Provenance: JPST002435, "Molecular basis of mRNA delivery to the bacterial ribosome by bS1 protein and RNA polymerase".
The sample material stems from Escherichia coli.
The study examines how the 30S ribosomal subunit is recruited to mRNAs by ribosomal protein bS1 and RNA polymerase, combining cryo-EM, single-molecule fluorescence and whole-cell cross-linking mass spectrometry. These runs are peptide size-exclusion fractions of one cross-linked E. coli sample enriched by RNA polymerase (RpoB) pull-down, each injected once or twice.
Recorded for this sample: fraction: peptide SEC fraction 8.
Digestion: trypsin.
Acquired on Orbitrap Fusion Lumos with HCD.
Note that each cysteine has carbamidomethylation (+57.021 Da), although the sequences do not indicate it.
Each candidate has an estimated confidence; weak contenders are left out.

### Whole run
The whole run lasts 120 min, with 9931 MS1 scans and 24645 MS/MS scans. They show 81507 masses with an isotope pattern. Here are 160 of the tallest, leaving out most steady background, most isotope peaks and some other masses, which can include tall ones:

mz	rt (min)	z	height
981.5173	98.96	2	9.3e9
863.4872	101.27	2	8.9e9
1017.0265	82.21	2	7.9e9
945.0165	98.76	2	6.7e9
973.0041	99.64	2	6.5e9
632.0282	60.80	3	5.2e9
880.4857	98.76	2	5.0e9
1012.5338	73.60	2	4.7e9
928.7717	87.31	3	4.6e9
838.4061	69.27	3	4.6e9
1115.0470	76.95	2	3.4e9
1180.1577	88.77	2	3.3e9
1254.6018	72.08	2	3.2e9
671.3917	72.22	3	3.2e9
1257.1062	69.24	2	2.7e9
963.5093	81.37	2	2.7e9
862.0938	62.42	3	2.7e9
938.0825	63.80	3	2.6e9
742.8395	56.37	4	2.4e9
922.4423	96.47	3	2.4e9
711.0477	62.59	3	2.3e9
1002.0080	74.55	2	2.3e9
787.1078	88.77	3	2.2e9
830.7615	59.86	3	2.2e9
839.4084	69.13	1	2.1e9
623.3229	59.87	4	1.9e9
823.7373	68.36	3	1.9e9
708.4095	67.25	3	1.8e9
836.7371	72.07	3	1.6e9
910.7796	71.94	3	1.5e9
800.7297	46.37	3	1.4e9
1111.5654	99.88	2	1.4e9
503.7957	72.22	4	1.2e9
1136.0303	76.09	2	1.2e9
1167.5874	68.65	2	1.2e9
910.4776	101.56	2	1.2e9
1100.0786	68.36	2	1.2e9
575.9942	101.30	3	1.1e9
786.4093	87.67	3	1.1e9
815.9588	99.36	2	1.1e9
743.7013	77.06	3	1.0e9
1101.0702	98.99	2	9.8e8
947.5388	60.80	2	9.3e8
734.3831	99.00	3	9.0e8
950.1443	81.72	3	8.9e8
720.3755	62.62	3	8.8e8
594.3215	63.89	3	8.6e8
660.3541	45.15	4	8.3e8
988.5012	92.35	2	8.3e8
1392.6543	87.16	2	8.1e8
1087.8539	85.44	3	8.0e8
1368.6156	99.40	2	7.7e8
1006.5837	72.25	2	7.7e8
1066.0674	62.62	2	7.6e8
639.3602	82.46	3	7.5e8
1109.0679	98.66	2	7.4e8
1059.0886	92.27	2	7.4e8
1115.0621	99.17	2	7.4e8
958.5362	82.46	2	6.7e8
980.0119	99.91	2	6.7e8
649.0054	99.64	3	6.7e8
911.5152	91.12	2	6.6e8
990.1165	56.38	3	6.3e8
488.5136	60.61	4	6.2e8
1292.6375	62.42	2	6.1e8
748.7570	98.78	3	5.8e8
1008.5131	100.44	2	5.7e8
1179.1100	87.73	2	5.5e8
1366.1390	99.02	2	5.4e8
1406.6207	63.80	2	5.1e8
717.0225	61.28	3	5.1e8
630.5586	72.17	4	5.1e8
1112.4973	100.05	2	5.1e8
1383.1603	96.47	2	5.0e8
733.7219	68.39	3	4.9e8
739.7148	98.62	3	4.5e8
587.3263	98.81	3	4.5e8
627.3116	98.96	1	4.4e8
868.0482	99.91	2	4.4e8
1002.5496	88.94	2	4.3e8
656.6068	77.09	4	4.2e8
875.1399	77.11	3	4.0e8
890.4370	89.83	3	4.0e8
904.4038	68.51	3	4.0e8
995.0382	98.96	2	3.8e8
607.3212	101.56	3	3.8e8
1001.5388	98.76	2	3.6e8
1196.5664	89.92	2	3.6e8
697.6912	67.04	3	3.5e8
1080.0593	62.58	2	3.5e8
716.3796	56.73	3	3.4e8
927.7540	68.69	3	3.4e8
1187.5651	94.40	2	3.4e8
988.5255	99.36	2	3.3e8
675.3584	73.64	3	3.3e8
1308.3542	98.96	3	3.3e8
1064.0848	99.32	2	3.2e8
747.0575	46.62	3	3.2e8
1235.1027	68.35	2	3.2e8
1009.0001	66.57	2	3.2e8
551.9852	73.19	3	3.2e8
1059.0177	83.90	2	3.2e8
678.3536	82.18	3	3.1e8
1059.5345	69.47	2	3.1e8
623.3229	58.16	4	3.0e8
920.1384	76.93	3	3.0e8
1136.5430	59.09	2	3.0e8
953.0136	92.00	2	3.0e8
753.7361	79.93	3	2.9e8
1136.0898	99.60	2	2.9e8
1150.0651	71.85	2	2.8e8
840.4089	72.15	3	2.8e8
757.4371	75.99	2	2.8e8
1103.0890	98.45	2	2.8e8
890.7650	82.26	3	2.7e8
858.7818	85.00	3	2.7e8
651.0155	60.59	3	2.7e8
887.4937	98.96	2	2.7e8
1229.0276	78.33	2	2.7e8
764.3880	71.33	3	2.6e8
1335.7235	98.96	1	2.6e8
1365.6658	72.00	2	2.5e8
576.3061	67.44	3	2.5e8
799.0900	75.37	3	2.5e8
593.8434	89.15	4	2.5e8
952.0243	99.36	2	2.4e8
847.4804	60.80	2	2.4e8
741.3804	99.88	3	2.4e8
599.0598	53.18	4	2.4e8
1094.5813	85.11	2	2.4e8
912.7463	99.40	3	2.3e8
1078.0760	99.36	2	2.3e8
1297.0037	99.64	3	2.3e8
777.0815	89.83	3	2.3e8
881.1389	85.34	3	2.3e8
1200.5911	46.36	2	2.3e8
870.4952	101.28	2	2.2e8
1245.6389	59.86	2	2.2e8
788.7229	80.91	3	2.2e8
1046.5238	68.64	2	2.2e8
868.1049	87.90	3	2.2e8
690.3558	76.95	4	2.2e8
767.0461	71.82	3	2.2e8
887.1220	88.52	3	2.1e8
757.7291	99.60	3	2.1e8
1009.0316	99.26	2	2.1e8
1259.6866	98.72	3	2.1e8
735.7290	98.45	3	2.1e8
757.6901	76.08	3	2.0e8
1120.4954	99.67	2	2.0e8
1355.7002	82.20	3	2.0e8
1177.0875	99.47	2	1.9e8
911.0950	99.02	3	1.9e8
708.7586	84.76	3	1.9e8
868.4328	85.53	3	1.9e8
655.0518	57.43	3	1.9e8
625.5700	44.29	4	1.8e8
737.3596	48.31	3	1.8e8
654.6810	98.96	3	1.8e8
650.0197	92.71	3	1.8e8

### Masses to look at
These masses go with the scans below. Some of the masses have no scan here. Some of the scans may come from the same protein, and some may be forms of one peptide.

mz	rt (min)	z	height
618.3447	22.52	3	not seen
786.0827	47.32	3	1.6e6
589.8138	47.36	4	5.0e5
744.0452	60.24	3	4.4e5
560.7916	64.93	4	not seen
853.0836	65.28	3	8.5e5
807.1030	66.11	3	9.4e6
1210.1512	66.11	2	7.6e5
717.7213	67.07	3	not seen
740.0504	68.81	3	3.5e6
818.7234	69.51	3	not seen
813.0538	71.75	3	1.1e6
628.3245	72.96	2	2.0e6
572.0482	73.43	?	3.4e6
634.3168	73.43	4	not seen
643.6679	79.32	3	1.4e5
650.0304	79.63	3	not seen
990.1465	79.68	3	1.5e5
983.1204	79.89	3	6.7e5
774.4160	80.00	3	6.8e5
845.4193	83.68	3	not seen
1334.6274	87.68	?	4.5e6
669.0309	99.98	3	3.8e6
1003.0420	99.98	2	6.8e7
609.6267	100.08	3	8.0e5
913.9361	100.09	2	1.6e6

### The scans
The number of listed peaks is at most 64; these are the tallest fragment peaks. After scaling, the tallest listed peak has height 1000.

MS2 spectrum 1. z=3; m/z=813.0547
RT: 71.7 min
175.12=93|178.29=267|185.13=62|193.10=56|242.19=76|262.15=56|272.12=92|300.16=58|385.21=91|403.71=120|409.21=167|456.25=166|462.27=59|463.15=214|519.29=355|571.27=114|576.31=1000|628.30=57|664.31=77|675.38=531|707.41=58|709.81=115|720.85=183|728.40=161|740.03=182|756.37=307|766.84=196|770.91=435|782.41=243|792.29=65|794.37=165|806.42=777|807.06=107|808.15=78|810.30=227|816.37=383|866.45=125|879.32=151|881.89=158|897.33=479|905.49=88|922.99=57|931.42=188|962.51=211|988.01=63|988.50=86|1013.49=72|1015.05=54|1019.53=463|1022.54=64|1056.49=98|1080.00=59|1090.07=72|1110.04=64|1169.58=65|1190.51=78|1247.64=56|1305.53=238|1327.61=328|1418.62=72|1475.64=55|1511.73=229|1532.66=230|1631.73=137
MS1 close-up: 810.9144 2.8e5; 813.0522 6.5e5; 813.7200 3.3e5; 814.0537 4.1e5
Peak annotations: {"y6": 576.31, "y8": 806.42, "y7": 675.38, "b8": 897.33, "y11": 1019.53, "y16 2+": 770.91, "y5": 519.29, "b12": 1305.53, "b15": 1532.66, "b7": 810.30, "b4": 463.15, "y10": 962.51, "int(PPVD)": 409.21, "b8-H2O": 879.32, "b16": 1631.73, "y8 2+": 403.71, "y1": 175.12, "int(VDIG)": 385.21, "y9": 905.49, "y20 2+ isotope": 988.50, "b11": 1190.51, "b13": 1418.62, "b7-H2O": 792.29, "y22 2+": 1110.04, "y20 2+": 988.01, "y4": 462.27, "y2": 262.15, "y13": 1247.64, "b14": 1475.64}
Best hit: MSDEPSYSPPVDIGGVMVGGTVSR
Probability: 99%
Protein: NADPH-dependent curcumin reductase (curA, P76113)

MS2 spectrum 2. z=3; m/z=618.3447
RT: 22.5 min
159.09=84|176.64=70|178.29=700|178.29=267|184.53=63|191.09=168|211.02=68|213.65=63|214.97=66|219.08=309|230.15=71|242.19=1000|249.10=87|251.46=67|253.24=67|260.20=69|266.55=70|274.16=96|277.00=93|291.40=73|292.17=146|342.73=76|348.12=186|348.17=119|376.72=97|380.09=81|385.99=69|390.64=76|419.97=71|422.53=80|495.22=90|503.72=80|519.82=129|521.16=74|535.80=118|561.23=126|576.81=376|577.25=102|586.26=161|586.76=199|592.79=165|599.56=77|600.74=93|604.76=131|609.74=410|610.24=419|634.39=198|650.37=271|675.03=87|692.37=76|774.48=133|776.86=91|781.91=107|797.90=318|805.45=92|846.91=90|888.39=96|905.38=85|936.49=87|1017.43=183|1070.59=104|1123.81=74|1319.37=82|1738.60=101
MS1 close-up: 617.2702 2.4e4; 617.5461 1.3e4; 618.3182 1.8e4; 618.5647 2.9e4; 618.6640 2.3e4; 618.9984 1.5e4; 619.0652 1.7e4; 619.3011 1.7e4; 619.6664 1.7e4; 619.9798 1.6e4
Peak annotations: none
Best hit: not identified

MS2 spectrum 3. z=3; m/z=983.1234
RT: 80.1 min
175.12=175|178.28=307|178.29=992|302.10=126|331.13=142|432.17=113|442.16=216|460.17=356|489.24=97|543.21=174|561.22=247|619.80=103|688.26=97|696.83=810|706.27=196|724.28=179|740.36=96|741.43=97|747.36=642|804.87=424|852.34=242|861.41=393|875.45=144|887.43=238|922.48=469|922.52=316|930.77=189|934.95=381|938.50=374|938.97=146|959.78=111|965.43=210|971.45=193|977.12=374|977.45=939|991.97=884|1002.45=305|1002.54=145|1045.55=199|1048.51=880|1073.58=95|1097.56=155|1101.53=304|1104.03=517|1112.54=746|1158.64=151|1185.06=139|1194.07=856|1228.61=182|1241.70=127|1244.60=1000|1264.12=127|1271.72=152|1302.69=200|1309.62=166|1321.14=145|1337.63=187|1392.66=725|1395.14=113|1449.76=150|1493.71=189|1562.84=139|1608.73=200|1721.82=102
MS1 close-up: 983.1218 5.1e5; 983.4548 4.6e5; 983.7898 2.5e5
Peak annotations: {"y21 2+": 1244.60, "precursor-NH3 3+": 977.45, "y17 2+": 991.97, "y18 2+": 1048.51, "y20 2+": 1194.07, "y12 2+": 696.83, "y19 2+": 1112.54, "y12": 1392.66, "y13 2+": 747.36, "y19-NH3 2+": 1104.03, "y14 2+": 804.87, "y15 2+": 861.41, "y16 2+": 934.95, "precursor-H2O 3+": 977.12, "b5": 460.17, "y8": 1002.45, "y9": 1101.53, "b6": 561.22, "b8": 852.34, "y7": 887.43, "b5-H2O": 442.16, "b9": 965.43, "y14": 1608.73, "b7-H2O": 706.27, "y13": 1493.71, "y23 2+": 1337.63, "b7": 724.28, "y1": 175.12, "b6-H2O": 543.21, "b4": 331.13, "y20-H2O 2+": 1185.06, "int(DGE)": 302.10, "y24 2+": 1395.14, "a5": 432.17, "y10 2+": 619.80, "y15": 1721.82, "y6": 740.36}
Best hit: ASDGETYQLNFIDTPGHVDFSYEVSR
Probability: 99%
Protein: Elongation factor 4 (lepA, P60787)

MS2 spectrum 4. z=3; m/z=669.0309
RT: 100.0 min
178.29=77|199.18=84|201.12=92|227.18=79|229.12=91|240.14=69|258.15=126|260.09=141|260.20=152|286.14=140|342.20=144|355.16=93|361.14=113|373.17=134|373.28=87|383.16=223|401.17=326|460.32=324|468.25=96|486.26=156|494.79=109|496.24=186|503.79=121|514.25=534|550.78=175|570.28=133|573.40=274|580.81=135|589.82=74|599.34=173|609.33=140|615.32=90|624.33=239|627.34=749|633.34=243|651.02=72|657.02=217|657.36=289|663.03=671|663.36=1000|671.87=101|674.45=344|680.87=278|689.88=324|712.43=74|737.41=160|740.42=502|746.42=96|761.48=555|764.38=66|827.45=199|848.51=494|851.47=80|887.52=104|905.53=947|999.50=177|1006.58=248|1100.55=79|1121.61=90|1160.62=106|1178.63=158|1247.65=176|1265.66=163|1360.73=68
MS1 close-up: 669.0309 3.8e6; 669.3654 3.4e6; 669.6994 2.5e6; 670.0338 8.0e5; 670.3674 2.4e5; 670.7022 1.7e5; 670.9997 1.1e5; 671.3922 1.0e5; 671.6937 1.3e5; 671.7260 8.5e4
Peak annotations: {"precursor-NH3 3+ isotope": 663.36, "y9": 905.53, "precursor-NH3 3+": 663.03, "y7": 761.48, "y8": 848.51, "y6": 674.45, "y14 2+": 689.88, "y4": 460.32, "y14-H2O 2+": 680.87, "y5": 573.40, "y10": 1006.58, "y13 2+": 633.34, "y13-H2O 2+": 624.33, "b4-NH3": 383.16, "b5-NH3": 496.24, "y13-H2O": 1247.65, "y13": 1265.66, "y15-H2O 2+": 737.41, "y12": 1178.63, "y2": 260.20, "int(LDL)": 342.20, "int(SGD)": 260.09, "int(GLD)": 286.14, "b6-NH3": 609.33, "y12-H2O 2+": 580.81, "int(LSGD)": 373.17, "int(LSG)": 258.15, "y10 2+": 503.79, "int(SGDT)": 361.14, "y10-H2O 2+": 494.79, "y12-H2O": 1160.62, "y9-H2O": 887.52, "y15 2+": 746.42, "int(LS)": 201.12, "int(LD)": 229.12, "y11": 1121.61, "y3": 373.28, "int(LI-CO)": 199.18, "y17-H2O 2+": 851.47, "int(LI)": 227.18, "y12 2+": 589.82, "int(LSG-H2O)": 240.14, "y14-H2O": 1360.73}
Best hit: NGLDLILSGDTGSSTISLLK via the M+1 peak
Probability: 90%
Protein: RNA polymerase-associated protein RapA (rapA, P60241)

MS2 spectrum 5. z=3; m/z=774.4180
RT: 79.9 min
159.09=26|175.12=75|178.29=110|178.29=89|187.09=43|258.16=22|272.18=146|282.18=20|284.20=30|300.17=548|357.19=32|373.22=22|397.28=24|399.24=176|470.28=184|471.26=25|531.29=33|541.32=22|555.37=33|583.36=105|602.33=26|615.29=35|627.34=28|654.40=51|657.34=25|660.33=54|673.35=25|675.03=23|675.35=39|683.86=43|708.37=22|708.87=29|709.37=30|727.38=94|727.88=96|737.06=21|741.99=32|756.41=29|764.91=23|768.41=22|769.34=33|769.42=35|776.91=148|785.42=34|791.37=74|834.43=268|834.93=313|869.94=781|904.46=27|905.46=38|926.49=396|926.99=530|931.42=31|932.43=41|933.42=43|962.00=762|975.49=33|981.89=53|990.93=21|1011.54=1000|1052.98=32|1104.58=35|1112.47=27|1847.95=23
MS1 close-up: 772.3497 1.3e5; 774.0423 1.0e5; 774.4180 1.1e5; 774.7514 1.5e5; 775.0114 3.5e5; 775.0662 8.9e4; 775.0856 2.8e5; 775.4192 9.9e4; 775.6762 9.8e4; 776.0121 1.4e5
Peak annotations: {"y18 2+": 1011.54, "y15 2+": 869.94, "y17 2+": 962.00, "b2": 300.17, "y16 2+ isotope": 926.99, "y16 2+": 926.49, "y14 2+ isotope": 834.93, "y14 2+": 834.43, "b4": 470.28, "b3": 399.24, "y13 2+": 776.91, "a2": 272.18, "b5": 583.36, "y12 2+ isotope": 727.88, "y12 2+": 727.38, "y1": 175.12, "b6": 654.40, "y11 2+": 683.86, "y11-NH3 2+": 675.35, "y19 2+": 1104.58, "b7": 769.42, "y7": 785.42, "a5": 555.37, "int(WVA)": 357.19, "int(VAI)": 284.20, "imm W": 159.09, "y10 2+": 602.33, "y8 2+": 471.26, "precursor-H2O 3+": 768.41}
Best hit: LWVAIADVSYYVRPSTPLDR
Probability: 99%
Protein: Ribonuclease R (rnr, P21499)

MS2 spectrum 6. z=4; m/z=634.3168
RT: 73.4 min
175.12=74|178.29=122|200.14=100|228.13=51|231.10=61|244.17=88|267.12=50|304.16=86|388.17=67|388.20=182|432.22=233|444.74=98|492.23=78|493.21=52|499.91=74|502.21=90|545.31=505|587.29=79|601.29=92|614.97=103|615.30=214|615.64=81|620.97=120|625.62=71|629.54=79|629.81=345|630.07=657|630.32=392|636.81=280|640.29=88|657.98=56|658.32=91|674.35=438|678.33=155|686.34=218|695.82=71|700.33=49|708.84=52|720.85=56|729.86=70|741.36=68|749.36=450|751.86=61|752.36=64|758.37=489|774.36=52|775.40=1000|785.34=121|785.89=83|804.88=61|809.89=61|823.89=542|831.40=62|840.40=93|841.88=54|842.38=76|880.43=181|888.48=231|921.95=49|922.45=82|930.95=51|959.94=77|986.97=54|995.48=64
Peak annotations: {"y6": 775.40, "precursor-NH3 4+": 630.07, "b16 2+": 823.89, "y4": 545.31, "b15 2+": 758.37, "b15-H2O 2+": 749.36, "y5": 674.35, "precursor-NH3 4+ isotope": 630.32, "precursor-H2O 4+": 629.81, "b12 2+": 636.81, "y3": 432.22, "y7": 888.48, "b13 2+": 686.34, "y6 2+": 388.20, "b17 2+": 880.43, "b18 3+": 620.97, "y7 2+": 444.74, "b11 2+": 601.29, "y2": 304.16, "b18-H2O 2+ isotope": 922.45, "b17 3+": 587.29, "y1": 175.12, "b14 2+": 729.86, "b19 2+": 995.48, "y14-NH3 2+": 751.86, "int(TE)": 231.10, "b14-H2O 2+": 720.85, "b18 2+": 930.95, "a2": 267.12, "b18-H2O 2+": 921.95}
Best hit: MYGHLKGEVADAVSGMLTELQER
Probability: 99%
Protein: Tryptophan--tRNA ligase (trpS, P00954)

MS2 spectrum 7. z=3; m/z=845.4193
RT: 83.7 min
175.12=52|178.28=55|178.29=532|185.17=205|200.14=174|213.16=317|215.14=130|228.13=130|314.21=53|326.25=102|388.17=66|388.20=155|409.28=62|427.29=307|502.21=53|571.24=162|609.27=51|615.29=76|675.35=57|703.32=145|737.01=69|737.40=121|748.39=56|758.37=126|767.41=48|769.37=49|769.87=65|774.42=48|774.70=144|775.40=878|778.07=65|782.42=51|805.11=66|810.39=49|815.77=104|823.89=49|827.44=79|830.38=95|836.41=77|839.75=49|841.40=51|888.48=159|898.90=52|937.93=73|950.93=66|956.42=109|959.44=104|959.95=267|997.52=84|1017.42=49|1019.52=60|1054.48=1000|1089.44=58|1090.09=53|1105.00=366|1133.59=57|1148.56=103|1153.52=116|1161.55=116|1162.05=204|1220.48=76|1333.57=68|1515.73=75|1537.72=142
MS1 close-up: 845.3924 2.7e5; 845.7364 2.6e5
The same neutral mass as scan 6, at another charge, but 10 min later. The peaks in common include scan 6's b15 2+, b16 2+, y1, y6, y6 2+ and y7.
Peak annotations: {"y6": 775.40, "y7": 888.48, "y6 2+": 388.20, "b15 2+": 758.37, "b15": 1515.73, "y8": 1019.52, "y1": 175.12, "b16 2+": 823.89}
Best hit: MYGHLKGEVADAVSGMLTELQER
Probability: 60%
Protein: Tryptophan--tRNA ligase (trpS, P00954), if the peptide is right

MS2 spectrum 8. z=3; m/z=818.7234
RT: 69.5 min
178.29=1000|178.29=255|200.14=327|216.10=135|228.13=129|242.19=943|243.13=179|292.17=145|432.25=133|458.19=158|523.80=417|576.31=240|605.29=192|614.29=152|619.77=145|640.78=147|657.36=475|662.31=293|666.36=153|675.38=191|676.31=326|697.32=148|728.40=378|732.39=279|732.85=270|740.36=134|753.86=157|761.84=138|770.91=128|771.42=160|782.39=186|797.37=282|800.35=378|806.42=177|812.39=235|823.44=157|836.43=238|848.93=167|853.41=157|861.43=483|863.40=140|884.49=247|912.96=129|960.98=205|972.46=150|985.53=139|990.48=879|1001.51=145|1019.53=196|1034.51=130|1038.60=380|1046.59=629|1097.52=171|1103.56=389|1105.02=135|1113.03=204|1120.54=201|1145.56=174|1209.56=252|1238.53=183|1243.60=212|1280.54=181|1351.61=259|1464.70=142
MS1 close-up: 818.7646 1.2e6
Peak annotations: {"y6": 576.31, "y11": 1019.53, "y7": 675.38, "y8": 806.42, "y16 2+ isotope": 771.42, "y11-H2O": 1001.51, "y22 3+": 740.36, "y16 2+": 770.91}
Best hit: M[Oxidation]SDEPSYSPPVDIGGVMVGGTVSR via the M+1 peak
Probability: 55%
Protein: NADPH-dependent curcumin reductase (curA, P76113), if the peptide is right

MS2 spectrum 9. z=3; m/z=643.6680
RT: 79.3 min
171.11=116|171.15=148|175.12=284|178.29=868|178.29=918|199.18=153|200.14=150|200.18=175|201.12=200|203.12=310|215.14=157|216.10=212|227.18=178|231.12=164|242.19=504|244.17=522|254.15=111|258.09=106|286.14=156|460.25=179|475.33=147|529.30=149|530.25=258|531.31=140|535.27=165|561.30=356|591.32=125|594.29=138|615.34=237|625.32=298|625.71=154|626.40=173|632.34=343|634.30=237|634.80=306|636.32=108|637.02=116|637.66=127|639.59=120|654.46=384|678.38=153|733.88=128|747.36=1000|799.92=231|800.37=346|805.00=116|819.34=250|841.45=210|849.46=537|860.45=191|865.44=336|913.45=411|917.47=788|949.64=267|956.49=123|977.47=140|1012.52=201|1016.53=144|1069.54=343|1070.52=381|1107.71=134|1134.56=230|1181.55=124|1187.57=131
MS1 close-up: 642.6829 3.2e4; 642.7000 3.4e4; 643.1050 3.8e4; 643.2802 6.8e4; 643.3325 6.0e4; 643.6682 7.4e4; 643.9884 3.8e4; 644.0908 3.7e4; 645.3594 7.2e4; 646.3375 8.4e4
Peak annotations: {"y7": 747.36, "y9": 917.47, "b8": 913.45, "y5": 561.30, "b7": 800.37, "y6": 632.34, "b10": 1069.54, "y1": 175.12, "b9": 1012.52, "y8": 860.45, "y4": 460.25, "int(GID)": 286.14, "y10": 1016.53, "precursor-H2O 3+": 637.66, "b2": 171.11}
Best hit: VAE[Methyl]EIEDIVGIDATDAVR
Probability: 30%
Other possibilities: VAEE[Methyl]IEDIVGIDATDAVR (confidence 25%); VAEEIE[Methyl]DIVGIDATDAVR (confidence 25%); VAEEIED[Methyl]IVGIDATDAVR (confidence 10%)
The doubt is over which residue is modified.
Protein: Elongation factor 4 (lepA, P60787)

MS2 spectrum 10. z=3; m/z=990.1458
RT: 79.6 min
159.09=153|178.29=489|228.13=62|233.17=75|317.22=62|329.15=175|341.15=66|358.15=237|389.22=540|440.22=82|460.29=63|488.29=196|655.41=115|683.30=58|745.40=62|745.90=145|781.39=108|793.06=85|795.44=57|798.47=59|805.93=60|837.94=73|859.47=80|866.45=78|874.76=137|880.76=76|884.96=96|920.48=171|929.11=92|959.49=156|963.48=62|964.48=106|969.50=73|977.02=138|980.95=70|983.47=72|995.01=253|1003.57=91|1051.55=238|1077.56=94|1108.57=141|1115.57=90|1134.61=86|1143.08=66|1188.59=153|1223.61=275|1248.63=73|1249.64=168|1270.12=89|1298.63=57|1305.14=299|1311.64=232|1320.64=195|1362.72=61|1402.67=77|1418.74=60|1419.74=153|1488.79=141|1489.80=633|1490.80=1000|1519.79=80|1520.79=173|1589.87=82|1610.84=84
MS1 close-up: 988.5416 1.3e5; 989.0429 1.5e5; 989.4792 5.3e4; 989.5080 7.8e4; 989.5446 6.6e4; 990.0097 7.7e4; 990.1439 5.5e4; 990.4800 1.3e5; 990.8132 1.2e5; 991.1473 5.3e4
Peak annotations: {"b18 2+": 995.01, "b19 2+": 1051.55, "b23-H2O 2+": 1311.64, "int(IFVQ)": 488.29, "b23 2+": 1320.64, "y2": 329.15, "b17 2+": 959.49, "b21 2+": 1188.59, "imm W": 159.09, "b20 2+": 1108.57, "b14 2+": 781.39, "b22 2+": 1270.12, "b16 2+": 866.45, "b15 2+": 837.94}
Best hit: STIFVQSHVPEHAQLGWALNCYTYF
Probability: 90%
Protein: Tryptophan--tRNA ligase (trpS, P00954)

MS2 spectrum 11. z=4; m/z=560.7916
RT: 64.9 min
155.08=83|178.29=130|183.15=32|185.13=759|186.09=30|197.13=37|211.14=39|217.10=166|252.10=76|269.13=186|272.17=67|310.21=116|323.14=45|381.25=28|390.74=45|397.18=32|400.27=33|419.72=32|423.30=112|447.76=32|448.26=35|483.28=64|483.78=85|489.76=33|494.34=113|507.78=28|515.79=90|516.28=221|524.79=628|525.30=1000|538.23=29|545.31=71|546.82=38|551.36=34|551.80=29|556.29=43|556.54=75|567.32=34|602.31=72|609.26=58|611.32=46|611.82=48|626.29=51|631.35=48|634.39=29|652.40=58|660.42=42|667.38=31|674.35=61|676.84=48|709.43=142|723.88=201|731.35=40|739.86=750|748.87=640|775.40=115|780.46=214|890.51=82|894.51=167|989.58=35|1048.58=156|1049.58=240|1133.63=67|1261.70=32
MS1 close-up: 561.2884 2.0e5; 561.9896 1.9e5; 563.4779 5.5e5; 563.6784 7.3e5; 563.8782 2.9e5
Compared with scan 6, this peptide measures about 294.10 Da lighter. Recurring here: scan 6's y4, y5 and y6. Shifted by that mass, divided by the ion's charge: scan 6's b12 2+ to 489.76 (b10 2+ here), b15 2+ to 611.32 (b13 2+ here), b16 2+ to 676.84 (b14 2+ here).
Peak annotations: {"y6": 775.40, "precursor-NH3 4+": 556.54, "b13-H2O 2+": 602.31, "y4": 545.31, "y5": 674.35, "b14 2+": 676.84, "b13 2+ isotope": 611.82, "b13 2+": 611.32, "precursor-H2O 4+": 556.29, "b10 2+": 489.76}
Best hit: GHLKGEVADAVSGMLTELQER
Probability: 80%
Protein: Tryptophan--tRNA ligase (trpS, P00954), if the peptide is right

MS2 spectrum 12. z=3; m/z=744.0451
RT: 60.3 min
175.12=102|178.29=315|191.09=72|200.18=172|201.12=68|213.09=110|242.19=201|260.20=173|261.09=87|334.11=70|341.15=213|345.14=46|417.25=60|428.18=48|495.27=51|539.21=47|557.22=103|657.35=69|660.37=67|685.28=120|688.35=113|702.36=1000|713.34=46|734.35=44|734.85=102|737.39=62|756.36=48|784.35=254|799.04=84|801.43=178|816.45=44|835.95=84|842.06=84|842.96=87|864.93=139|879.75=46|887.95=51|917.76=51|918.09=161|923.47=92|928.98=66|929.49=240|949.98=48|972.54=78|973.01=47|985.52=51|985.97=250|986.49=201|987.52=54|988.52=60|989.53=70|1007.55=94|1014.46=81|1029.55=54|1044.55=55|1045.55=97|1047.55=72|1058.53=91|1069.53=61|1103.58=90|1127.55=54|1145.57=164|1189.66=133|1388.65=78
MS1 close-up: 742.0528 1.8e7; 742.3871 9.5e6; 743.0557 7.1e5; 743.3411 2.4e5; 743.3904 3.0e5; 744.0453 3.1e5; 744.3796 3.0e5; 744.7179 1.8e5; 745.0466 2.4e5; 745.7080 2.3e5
Peak annotations: {"b17 2+": 985.97, "y2-H2O": 242.19, "y2": 260.20, "y15 2+": 864.93, "y6": 688.35, "y10": 1103.58, "b2": 261.09, "b8": 1014.46, "y9": 972.54, "y17 3+": 657.35, "y16 2+": 928.98, "b9": 1127.55, "y17 2+": 985.52, "y7": 816.45}
Best hit: MELKDYYAIMGVKPTDDLK
Probability: 99%
Protein: Curved DNA-binding protein (cbpA, P36659)

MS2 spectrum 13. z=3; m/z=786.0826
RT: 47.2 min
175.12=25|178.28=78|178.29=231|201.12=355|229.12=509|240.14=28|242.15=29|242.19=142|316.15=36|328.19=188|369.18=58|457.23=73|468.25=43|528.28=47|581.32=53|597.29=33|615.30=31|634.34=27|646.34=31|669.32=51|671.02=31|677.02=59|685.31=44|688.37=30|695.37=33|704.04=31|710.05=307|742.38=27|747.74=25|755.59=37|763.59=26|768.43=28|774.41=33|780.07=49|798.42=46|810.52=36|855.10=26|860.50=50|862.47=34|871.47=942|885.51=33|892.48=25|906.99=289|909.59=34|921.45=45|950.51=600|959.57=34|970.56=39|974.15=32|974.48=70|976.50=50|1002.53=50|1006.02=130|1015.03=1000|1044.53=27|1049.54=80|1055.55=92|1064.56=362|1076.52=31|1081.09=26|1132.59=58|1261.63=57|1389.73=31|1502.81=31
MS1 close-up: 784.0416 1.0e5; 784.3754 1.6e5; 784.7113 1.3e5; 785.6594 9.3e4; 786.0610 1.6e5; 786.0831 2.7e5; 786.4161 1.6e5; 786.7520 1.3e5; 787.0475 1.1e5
Peak annotations: {"y20 2+": 1015.03, "y17 2+": 871.47, "y19 2+": 950.51, "b2": 229.12, "y21 2+": 1064.56, "a2": 201.12, "y21 3+": 710.05, "y18 2+": 906.99, "b3": 328.19, "y2-H2O": 242.19, "y20-H2O 2+": 1006.02, "y21-H2O 2+": 1055.55, "b4": 457.23, "y20 3+": 677.02, "y11": 1132.59, "y12": 1261.63, "y9": 976.50, "precursor-H2O 3+": 780.07, "int(VES)": 316.15, "y17-H2O 2+": 862.47, "b6-H2O": 597.29, "y13 2+": 695.37, "b6": 615.30, "y13": 1389.73, "y14": 1502.81, "y6": 646.34, "int(APA)": 240.14, "y22 3+": 747.74}
Best hit: DLVESAPAALKEGVSKDDAEALK
Probability: 99%
Protein: Large ribosomal subunit protein bL12 (rplL, P0A7K4)

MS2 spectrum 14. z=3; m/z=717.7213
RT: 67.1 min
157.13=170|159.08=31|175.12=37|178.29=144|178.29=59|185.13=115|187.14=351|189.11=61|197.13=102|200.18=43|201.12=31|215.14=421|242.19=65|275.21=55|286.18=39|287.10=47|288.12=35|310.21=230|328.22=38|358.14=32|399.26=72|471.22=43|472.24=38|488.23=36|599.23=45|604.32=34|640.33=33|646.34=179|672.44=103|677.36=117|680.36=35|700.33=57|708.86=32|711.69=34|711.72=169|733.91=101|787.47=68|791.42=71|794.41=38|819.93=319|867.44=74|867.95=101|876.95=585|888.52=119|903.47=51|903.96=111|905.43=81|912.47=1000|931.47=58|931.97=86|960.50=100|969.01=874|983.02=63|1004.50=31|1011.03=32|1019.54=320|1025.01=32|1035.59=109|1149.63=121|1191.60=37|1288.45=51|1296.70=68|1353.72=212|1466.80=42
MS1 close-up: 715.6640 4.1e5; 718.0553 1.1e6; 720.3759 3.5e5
Peak annotations: {"y17 2+": 912.47, "y18 2+": 969.01, "y16 2+": 876.95, "b2": 215.14, "a2": 187.14, "y19 2+": 1019.54, "y15 2+": 819.93, "b3-H2O": 310.21, "y12": 1353.72, "y18 3+": 646.34, "int(IA-CO)": 157.13, "precursor-H2O 3+": 711.72, "y10": 1149.63, "y8": 888.52, "y12 2+": 677.36, "int(IA)": 185.13, "y17-NH3 2+": 903.96, "y9": 1035.59, "y6": 672.44, "b2-H2O": 197.13, "y16-H2O 2+": 867.95, "y13 2+": 733.91, "y18-NH3 2+": 960.50, "b4": 399.26, "y14 2+": 791.42, "y11": 1296.70, "y7": 787.47, "int(IK)": 242.19, "y2": 275.21, "y17-H2O 2+": 903.47, "int(NGD)": 287.10, "y13": 1466.80, "int(TIA)": 286.18, "b3": 328.22, "y11-NH3 2+": 640.33, "int(ANGD)": 358.14, "y19-NH3 2+": 1011.03}
Best hit: ITIANGDIGFNFTDGNLIKK
Probability: 99%
Protein: Uncharacterized protein YaiL (yaiL, P51024)

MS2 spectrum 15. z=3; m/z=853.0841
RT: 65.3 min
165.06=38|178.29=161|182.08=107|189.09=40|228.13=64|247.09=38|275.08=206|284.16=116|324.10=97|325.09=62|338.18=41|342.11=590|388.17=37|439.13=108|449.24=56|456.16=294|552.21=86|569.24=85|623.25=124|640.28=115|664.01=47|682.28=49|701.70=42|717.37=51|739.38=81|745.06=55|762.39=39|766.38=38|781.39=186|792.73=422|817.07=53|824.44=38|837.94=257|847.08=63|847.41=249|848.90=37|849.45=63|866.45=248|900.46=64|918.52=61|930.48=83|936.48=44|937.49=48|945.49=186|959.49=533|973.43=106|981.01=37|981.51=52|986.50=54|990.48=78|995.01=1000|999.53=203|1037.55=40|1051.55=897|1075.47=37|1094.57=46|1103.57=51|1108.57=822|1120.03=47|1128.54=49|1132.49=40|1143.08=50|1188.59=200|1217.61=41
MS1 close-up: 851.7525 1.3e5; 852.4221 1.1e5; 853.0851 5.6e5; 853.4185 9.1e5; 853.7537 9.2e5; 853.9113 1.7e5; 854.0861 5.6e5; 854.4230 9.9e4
Against scan 10, the neutral mass is about 411.19 Da lighter. Shared peaks include scan 10's b14 2+, b15 2+, b16 2+, b17 2+, b18 2+, b19 2+, b20 2+ and b21 2+.
Peak annotations: {"b18 2+": 995.01, "b19 2+": 1051.55, "b20 2+": 1108.57, "y2": 342.11, "b17 2+": 959.49, "y3": 456.16, "b15 2+": 837.94, "precursor-NH3 3+": 847.41, "b16 2+": 866.45, "int(NC)": 275.08, "b9": 999.53, "b21 2+": 1188.59, "b14 2+": 781.39, "y5-NH3": 623.25, "b3-H2O": 284.16, "y5": 640.28, "y3-NH3": 439.13, "y1": 182.08, "y2-H2O": 324.10, "y4-NH3": 552.21, "y4": 569.24, "b8": 900.46, "int(VQ)": 228.13, "precursor-H2O 3+": 847.08, "b4": 449.24, "b18-NH3 2+": 986.50, "b9-H2O": 981.51, "b13 2+": 717.37, "y19 2+": 1128.54, "y19-NH3 2+": 1120.03, "b2": 189.09, "int(NC-CO)": 247.09, "int(LNC)": 388.17}
Best hit: STIFVQSHVPEHAQLGWALNCY
Probability: 99%
Protein: Tryptophan--tRNA ligase (trpS, P00954)

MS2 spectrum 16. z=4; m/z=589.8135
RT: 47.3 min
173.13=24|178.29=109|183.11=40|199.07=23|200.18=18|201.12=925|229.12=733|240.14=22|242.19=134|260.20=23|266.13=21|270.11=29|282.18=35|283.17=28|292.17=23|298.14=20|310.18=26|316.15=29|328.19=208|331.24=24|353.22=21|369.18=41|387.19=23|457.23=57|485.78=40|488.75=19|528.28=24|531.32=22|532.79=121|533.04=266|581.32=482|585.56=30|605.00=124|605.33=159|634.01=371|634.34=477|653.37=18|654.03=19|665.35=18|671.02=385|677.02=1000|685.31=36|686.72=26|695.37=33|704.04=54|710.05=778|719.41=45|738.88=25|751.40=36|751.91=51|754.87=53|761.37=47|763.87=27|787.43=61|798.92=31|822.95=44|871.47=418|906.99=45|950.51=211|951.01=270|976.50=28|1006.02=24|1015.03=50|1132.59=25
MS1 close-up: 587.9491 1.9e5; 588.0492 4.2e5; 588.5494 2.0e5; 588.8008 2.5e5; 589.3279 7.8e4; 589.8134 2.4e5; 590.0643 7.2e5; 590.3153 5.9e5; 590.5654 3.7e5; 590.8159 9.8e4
Same neutral mass as scan 13, at another charge and at about the same time. Shared peaks include that scan's y11, y13 2+, y17 2+, y18 2+, y19 2+, y20 2+, y20 3+ and y21 3+.
Peak annotations: {"y20 3+": 677.02, "a2": 201.12, "y21 3+": 710.05, "b2": 229.12, "y17 3+": 581.32, "y19 3+ isotope": 634.34, "y17 2+": 871.47, "y19 3+": 634.01, "y19 2+ isotope": 951.01, "y21 4+ isotope": 533.04, "y19 2+": 950.51, "b3": 328.19, "y18 3+ isotope": 605.33, "y2-H2O": 242.19, "y18 3+": 605.00, "y21 4+": 532.79, "y15 2+": 787.43, "b4": 457.23, "y14 2+": 751.91, "y20 2+": 1015.03, "y7": 761.37, "y18 2+": 906.99, "y16 2+": 822.95, "y13 2+": 695.37, "precursor-NH3 4+": 585.56, "int(VES)": 316.15, "y9": 976.50, "b3-H2O": 310.18, "y11": 1132.59, "y20-H2O 2+": 1006.02, "y3": 331.24, "y2": 260.20, "int(VESA)": 387.19, "int(APA)": 240.14, "y5": 531.32, "int(PAAL)": 353.22, "int(VES-H2O)": 298.14, "y9 2+": 488.75}
Best hit: DLVESAPAALKEGVSKDDAEALK
Probability: 99%
Protein: Large ribosomal subunit protein bL12 (rplL, P0A7K4)

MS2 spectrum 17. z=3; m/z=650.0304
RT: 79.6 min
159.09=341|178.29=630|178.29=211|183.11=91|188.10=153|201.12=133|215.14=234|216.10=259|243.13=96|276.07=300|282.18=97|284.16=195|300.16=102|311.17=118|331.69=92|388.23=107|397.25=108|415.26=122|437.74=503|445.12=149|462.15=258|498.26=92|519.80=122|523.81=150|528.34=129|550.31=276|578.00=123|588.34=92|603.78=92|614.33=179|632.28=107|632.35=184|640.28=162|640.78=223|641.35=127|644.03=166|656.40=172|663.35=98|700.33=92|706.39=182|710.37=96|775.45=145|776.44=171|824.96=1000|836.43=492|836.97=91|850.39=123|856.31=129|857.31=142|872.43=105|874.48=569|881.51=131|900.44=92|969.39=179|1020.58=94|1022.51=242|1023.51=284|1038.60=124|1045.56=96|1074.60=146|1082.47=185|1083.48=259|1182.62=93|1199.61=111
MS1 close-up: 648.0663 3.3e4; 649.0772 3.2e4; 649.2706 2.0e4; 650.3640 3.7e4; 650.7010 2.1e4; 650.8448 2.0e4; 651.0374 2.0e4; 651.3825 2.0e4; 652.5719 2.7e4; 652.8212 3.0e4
Peak annotations: {"y15 2+": 824.96, "y8": 874.48, "y8 2+": 437.74, "y15 3+": 550.31, "y6": 706.39, "y14 2+": 776.44, "precursor-H2O 3+": 644.03, "b10": 1074.60, "y16 2+": 881.51, "b3": 300.16, "y12 2+": 663.35, "int(LPA)": 282.18}
Best hit: ADLPLLSHNLPAD[Methyl]FAALR
Probability: 35%
Protein: Threonine synthase (thrC, P00934), if the peptide is right

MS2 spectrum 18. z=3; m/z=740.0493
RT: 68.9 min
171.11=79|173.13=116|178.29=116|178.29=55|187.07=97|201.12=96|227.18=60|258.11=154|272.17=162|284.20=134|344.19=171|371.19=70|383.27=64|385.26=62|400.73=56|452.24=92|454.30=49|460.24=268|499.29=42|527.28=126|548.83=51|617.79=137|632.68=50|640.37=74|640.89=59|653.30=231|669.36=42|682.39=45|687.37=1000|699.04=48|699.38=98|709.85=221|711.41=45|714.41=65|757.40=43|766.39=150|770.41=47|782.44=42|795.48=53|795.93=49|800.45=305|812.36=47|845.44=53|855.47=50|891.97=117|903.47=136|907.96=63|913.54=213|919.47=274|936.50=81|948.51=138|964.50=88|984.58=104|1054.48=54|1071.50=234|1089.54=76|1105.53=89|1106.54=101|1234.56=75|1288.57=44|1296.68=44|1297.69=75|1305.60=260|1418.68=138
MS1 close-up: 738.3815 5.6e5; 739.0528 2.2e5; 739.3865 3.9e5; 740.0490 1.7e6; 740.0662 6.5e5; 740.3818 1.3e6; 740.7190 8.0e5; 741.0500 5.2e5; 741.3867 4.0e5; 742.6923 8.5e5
Peak annotations: {"y7": 687.37, "y8": 800.45, "b12": 1305.60, "b10": 1071.50, "y9": 913.54, "y7 2+": 344.19, "y15-H2O 2+": 766.39, "b13": 1418.68, "y10": 984.58, "b11": 1234.56, "b2": 227.18, "y8 2+": 400.73, "b10-NH3": 1054.48, "b12-NH3": 1288.57, "b6": 669.36, "y8-H2O": 782.44}
Best hit: LLVDNNSEGEYAIIPASVADK
Probability: 90%
Protein: Uncharacterized protein YaiL (yaiL, P51024)

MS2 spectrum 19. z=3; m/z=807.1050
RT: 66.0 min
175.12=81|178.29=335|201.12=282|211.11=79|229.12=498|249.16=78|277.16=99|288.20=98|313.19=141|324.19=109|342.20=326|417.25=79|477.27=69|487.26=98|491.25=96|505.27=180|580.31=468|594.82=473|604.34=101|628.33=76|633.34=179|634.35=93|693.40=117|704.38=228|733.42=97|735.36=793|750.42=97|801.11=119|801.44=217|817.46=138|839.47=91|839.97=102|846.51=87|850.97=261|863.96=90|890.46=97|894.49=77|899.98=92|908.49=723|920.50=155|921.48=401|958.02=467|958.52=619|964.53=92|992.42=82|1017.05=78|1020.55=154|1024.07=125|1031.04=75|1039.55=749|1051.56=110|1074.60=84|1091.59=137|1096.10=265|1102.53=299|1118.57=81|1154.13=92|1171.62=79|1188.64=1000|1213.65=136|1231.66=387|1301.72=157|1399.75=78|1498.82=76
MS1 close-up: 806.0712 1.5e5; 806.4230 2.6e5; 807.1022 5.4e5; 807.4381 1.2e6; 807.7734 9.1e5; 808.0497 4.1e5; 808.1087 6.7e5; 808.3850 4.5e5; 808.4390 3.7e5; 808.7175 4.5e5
Peak annotations: {"y10": 1188.64, "y18 2+": 1039.55, "y16 2+": 908.49, "y17 2+ isotope": 958.52, "b2": 229.12, "y10 2+": 594.82, "y4": 580.31, "y17 2+": 958.02, "y7": 921.48, "b11": 1231.66, "b3": 342.20, "a2": 201.12, "y19 2+": 1096.10, "y15 2+": 850.97, "b4": 505.27, "y11": 1301.72, "b17 2+": 920.50, "y8": 1020.55, "int(PSK)": 313.19, "y9": 1091.59, "b11-H2O": 1213.65, "y5": 693.40, "b3-H2O": 324.19, "b5": 604.34, "int(IY)": 277.16, "y2": 288.20, "b4-H2O": 487.26, "y13-NH3 2+": 750.42, "int(IYVD)": 491.25, "y16-NH3 2+": 899.98, "b16 2+": 863.96, "b10": 1118.57, "y1": 175.12, "y3": 417.25, "b2-H2O": 211.11, "y10-NH3": 1171.62, "int(IY-CO)": 249.16, "b13": 1399.75, "b14": 1498.82, "y18-NH3 2+": 1031.04, "a4": 477.27}
Best hit: EVIYVDSPSKLPAVNNIYELR
Probability: 99%
Protein: Elongation factor 4 (lepA, P60787)
Apparently also in the isolation window: IGTTGAIQPHINVGDVLVTTASVR/3 at m/z 807.12, with y6 634.35, y7 733.42, b9 839.47, y8 846.51

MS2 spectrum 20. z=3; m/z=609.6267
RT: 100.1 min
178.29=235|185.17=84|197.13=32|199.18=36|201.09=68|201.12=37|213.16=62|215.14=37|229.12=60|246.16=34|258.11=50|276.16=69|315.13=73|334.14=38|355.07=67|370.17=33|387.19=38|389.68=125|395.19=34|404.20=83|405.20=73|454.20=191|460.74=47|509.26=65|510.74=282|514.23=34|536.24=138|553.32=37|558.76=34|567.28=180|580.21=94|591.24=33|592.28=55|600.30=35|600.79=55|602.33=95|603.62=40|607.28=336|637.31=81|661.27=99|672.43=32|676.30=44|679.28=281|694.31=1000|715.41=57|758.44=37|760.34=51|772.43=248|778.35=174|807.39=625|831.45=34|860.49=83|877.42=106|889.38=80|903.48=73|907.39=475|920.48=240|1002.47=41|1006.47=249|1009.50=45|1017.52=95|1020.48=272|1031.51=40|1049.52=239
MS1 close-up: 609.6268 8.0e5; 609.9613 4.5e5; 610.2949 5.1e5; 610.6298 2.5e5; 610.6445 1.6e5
Peak annotations: {"y6": 694.31, "y7": 807.39, "b8": 907.39, "y5": 607.28, "b6": 679.28, "b9": 1020.48, "y8": 920.48, "y9": 1049.52, "b7": 778.35, "y4": 536.24, "b6-H2O": 661.27, "b5": 580.21, "y7 2+": 404.20, "b8-H2O": 889.38, "y3": 405.20, "y2": 276.16, "int(VE)": 229.12, "b7-H2O": 760.34, "y8 2+": 460.74, "y6-H2O": 676.30, "b9-H2O": 1002.47, "precursor-H2O 3+": 603.62, "y9-H2O": 1031.51, "b3": 334.14, "y3-H2O": 387.19, "int(IS)": 201.12, "y7-H2O 2+": 395.19}
Best hit: M[Oxidation]SVMDVVELISAMEEK
Probability: 90%
Other possibilities: MSVM[Oxidation]DVVELISAMEEK (confidence 10%)
The doubt is over which residue is modified.
Protein: Large ribosomal subunit protein bL12 (rplL, P0A7K4)

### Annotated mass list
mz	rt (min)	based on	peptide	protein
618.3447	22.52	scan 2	unknown	-
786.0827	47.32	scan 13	DLVESAPAALKEGVSKDDAEALK	rplL
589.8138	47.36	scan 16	DLVESAPAALKEGVSKDDAEALK	rplL
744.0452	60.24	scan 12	MELKDYYAIMGVKPTDDLK	cbpA
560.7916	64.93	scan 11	GHLKGEVADAVSGMLTELQER (uncertain)	trpS, if the peptide is right
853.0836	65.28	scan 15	STIFVQSHVPEHAQLGWALNCY	trpS
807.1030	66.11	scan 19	EVIYVDSPSKLPAVNNIYELR	lepA
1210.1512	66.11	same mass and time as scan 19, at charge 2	EVIYVDSPSKLPAVNNIYELR	lepA
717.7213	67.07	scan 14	ITIANGDIGFNFTDGNLIKK	yaiL
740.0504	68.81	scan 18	LLVDNNSEGEYAIIPASVADK	yaiL
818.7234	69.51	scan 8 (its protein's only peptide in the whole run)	M[Oxidation]SDEPSYSPPVDIGGVMVGGTVSR via the M+1 peak (uncertain)	curA, if the peptide is right (rests on one peptide)
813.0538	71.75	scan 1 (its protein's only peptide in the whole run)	MSDEPSYSPPVDIGGVMVGGTVSR	curA (rests on one peptide)
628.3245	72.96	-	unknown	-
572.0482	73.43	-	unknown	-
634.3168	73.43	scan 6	MYGHLKGEVADAVSGMLTELQER	trpS
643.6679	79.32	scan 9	VAE[Methyl]EIEDIVGIDATDAVR (site uncertain)	lepA
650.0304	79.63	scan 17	ADLPLLSHNLPAD[Methyl]FAALR (only a guess)	thrC, if the peptide is right
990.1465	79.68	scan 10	STIFVQSHVPEHAQLGWALNCYTYF	trpS
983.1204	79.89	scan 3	ASDGETYQLNFIDTPGHVDFSYEVSR	lepA
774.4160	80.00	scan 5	LWVAIADVSYYVRPSTPLDR	rnr
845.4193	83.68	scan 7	MYGHLKGEVADAVSGMLTELQER (uncertain)	trpS, if the peptide is right
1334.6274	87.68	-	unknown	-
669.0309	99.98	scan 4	NGLDLILSGDTGSSTISLLK via the M+1 peak	rapA
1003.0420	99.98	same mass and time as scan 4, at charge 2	NGLDLILSGDTGSSTISLLK via the M+1 peak	rapA
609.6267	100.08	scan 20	M[Oxidation]SVMDVVELISAMEEK (site uncertain)	rplL
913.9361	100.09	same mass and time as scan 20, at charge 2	M[Oxidation]SVMDVVELISAMEEK (site uncertain)	rplL

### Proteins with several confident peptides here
- Scans 3, 9 and 19: 3 peptides of Elongation factor 4 (lepA, P60787). These scans cover residues 65-90, 143-160 and 380-400 of its 599 residues.
- Scans 6, 10 and 15: 3 peptides of Tryptophan--tRNA ligase (trpS, P00954). These scans cover residues 77-101 and 269-291 of its 334 residues. Scans 7 and 11 may belong here too.
- Scans 13, 16 and 20: 2 peptides of Large ribosomal subunit protein bL12 (rplL, P0A7K4). These scans cover residues 15-30 and 86-108 of its 121 residues.
- Scans 14 and 18: 2 peptides of Uncharacterized protein YaiL (yaiL, P51024). These scans cover residues 82-101 and 122-142 of its 179 residues.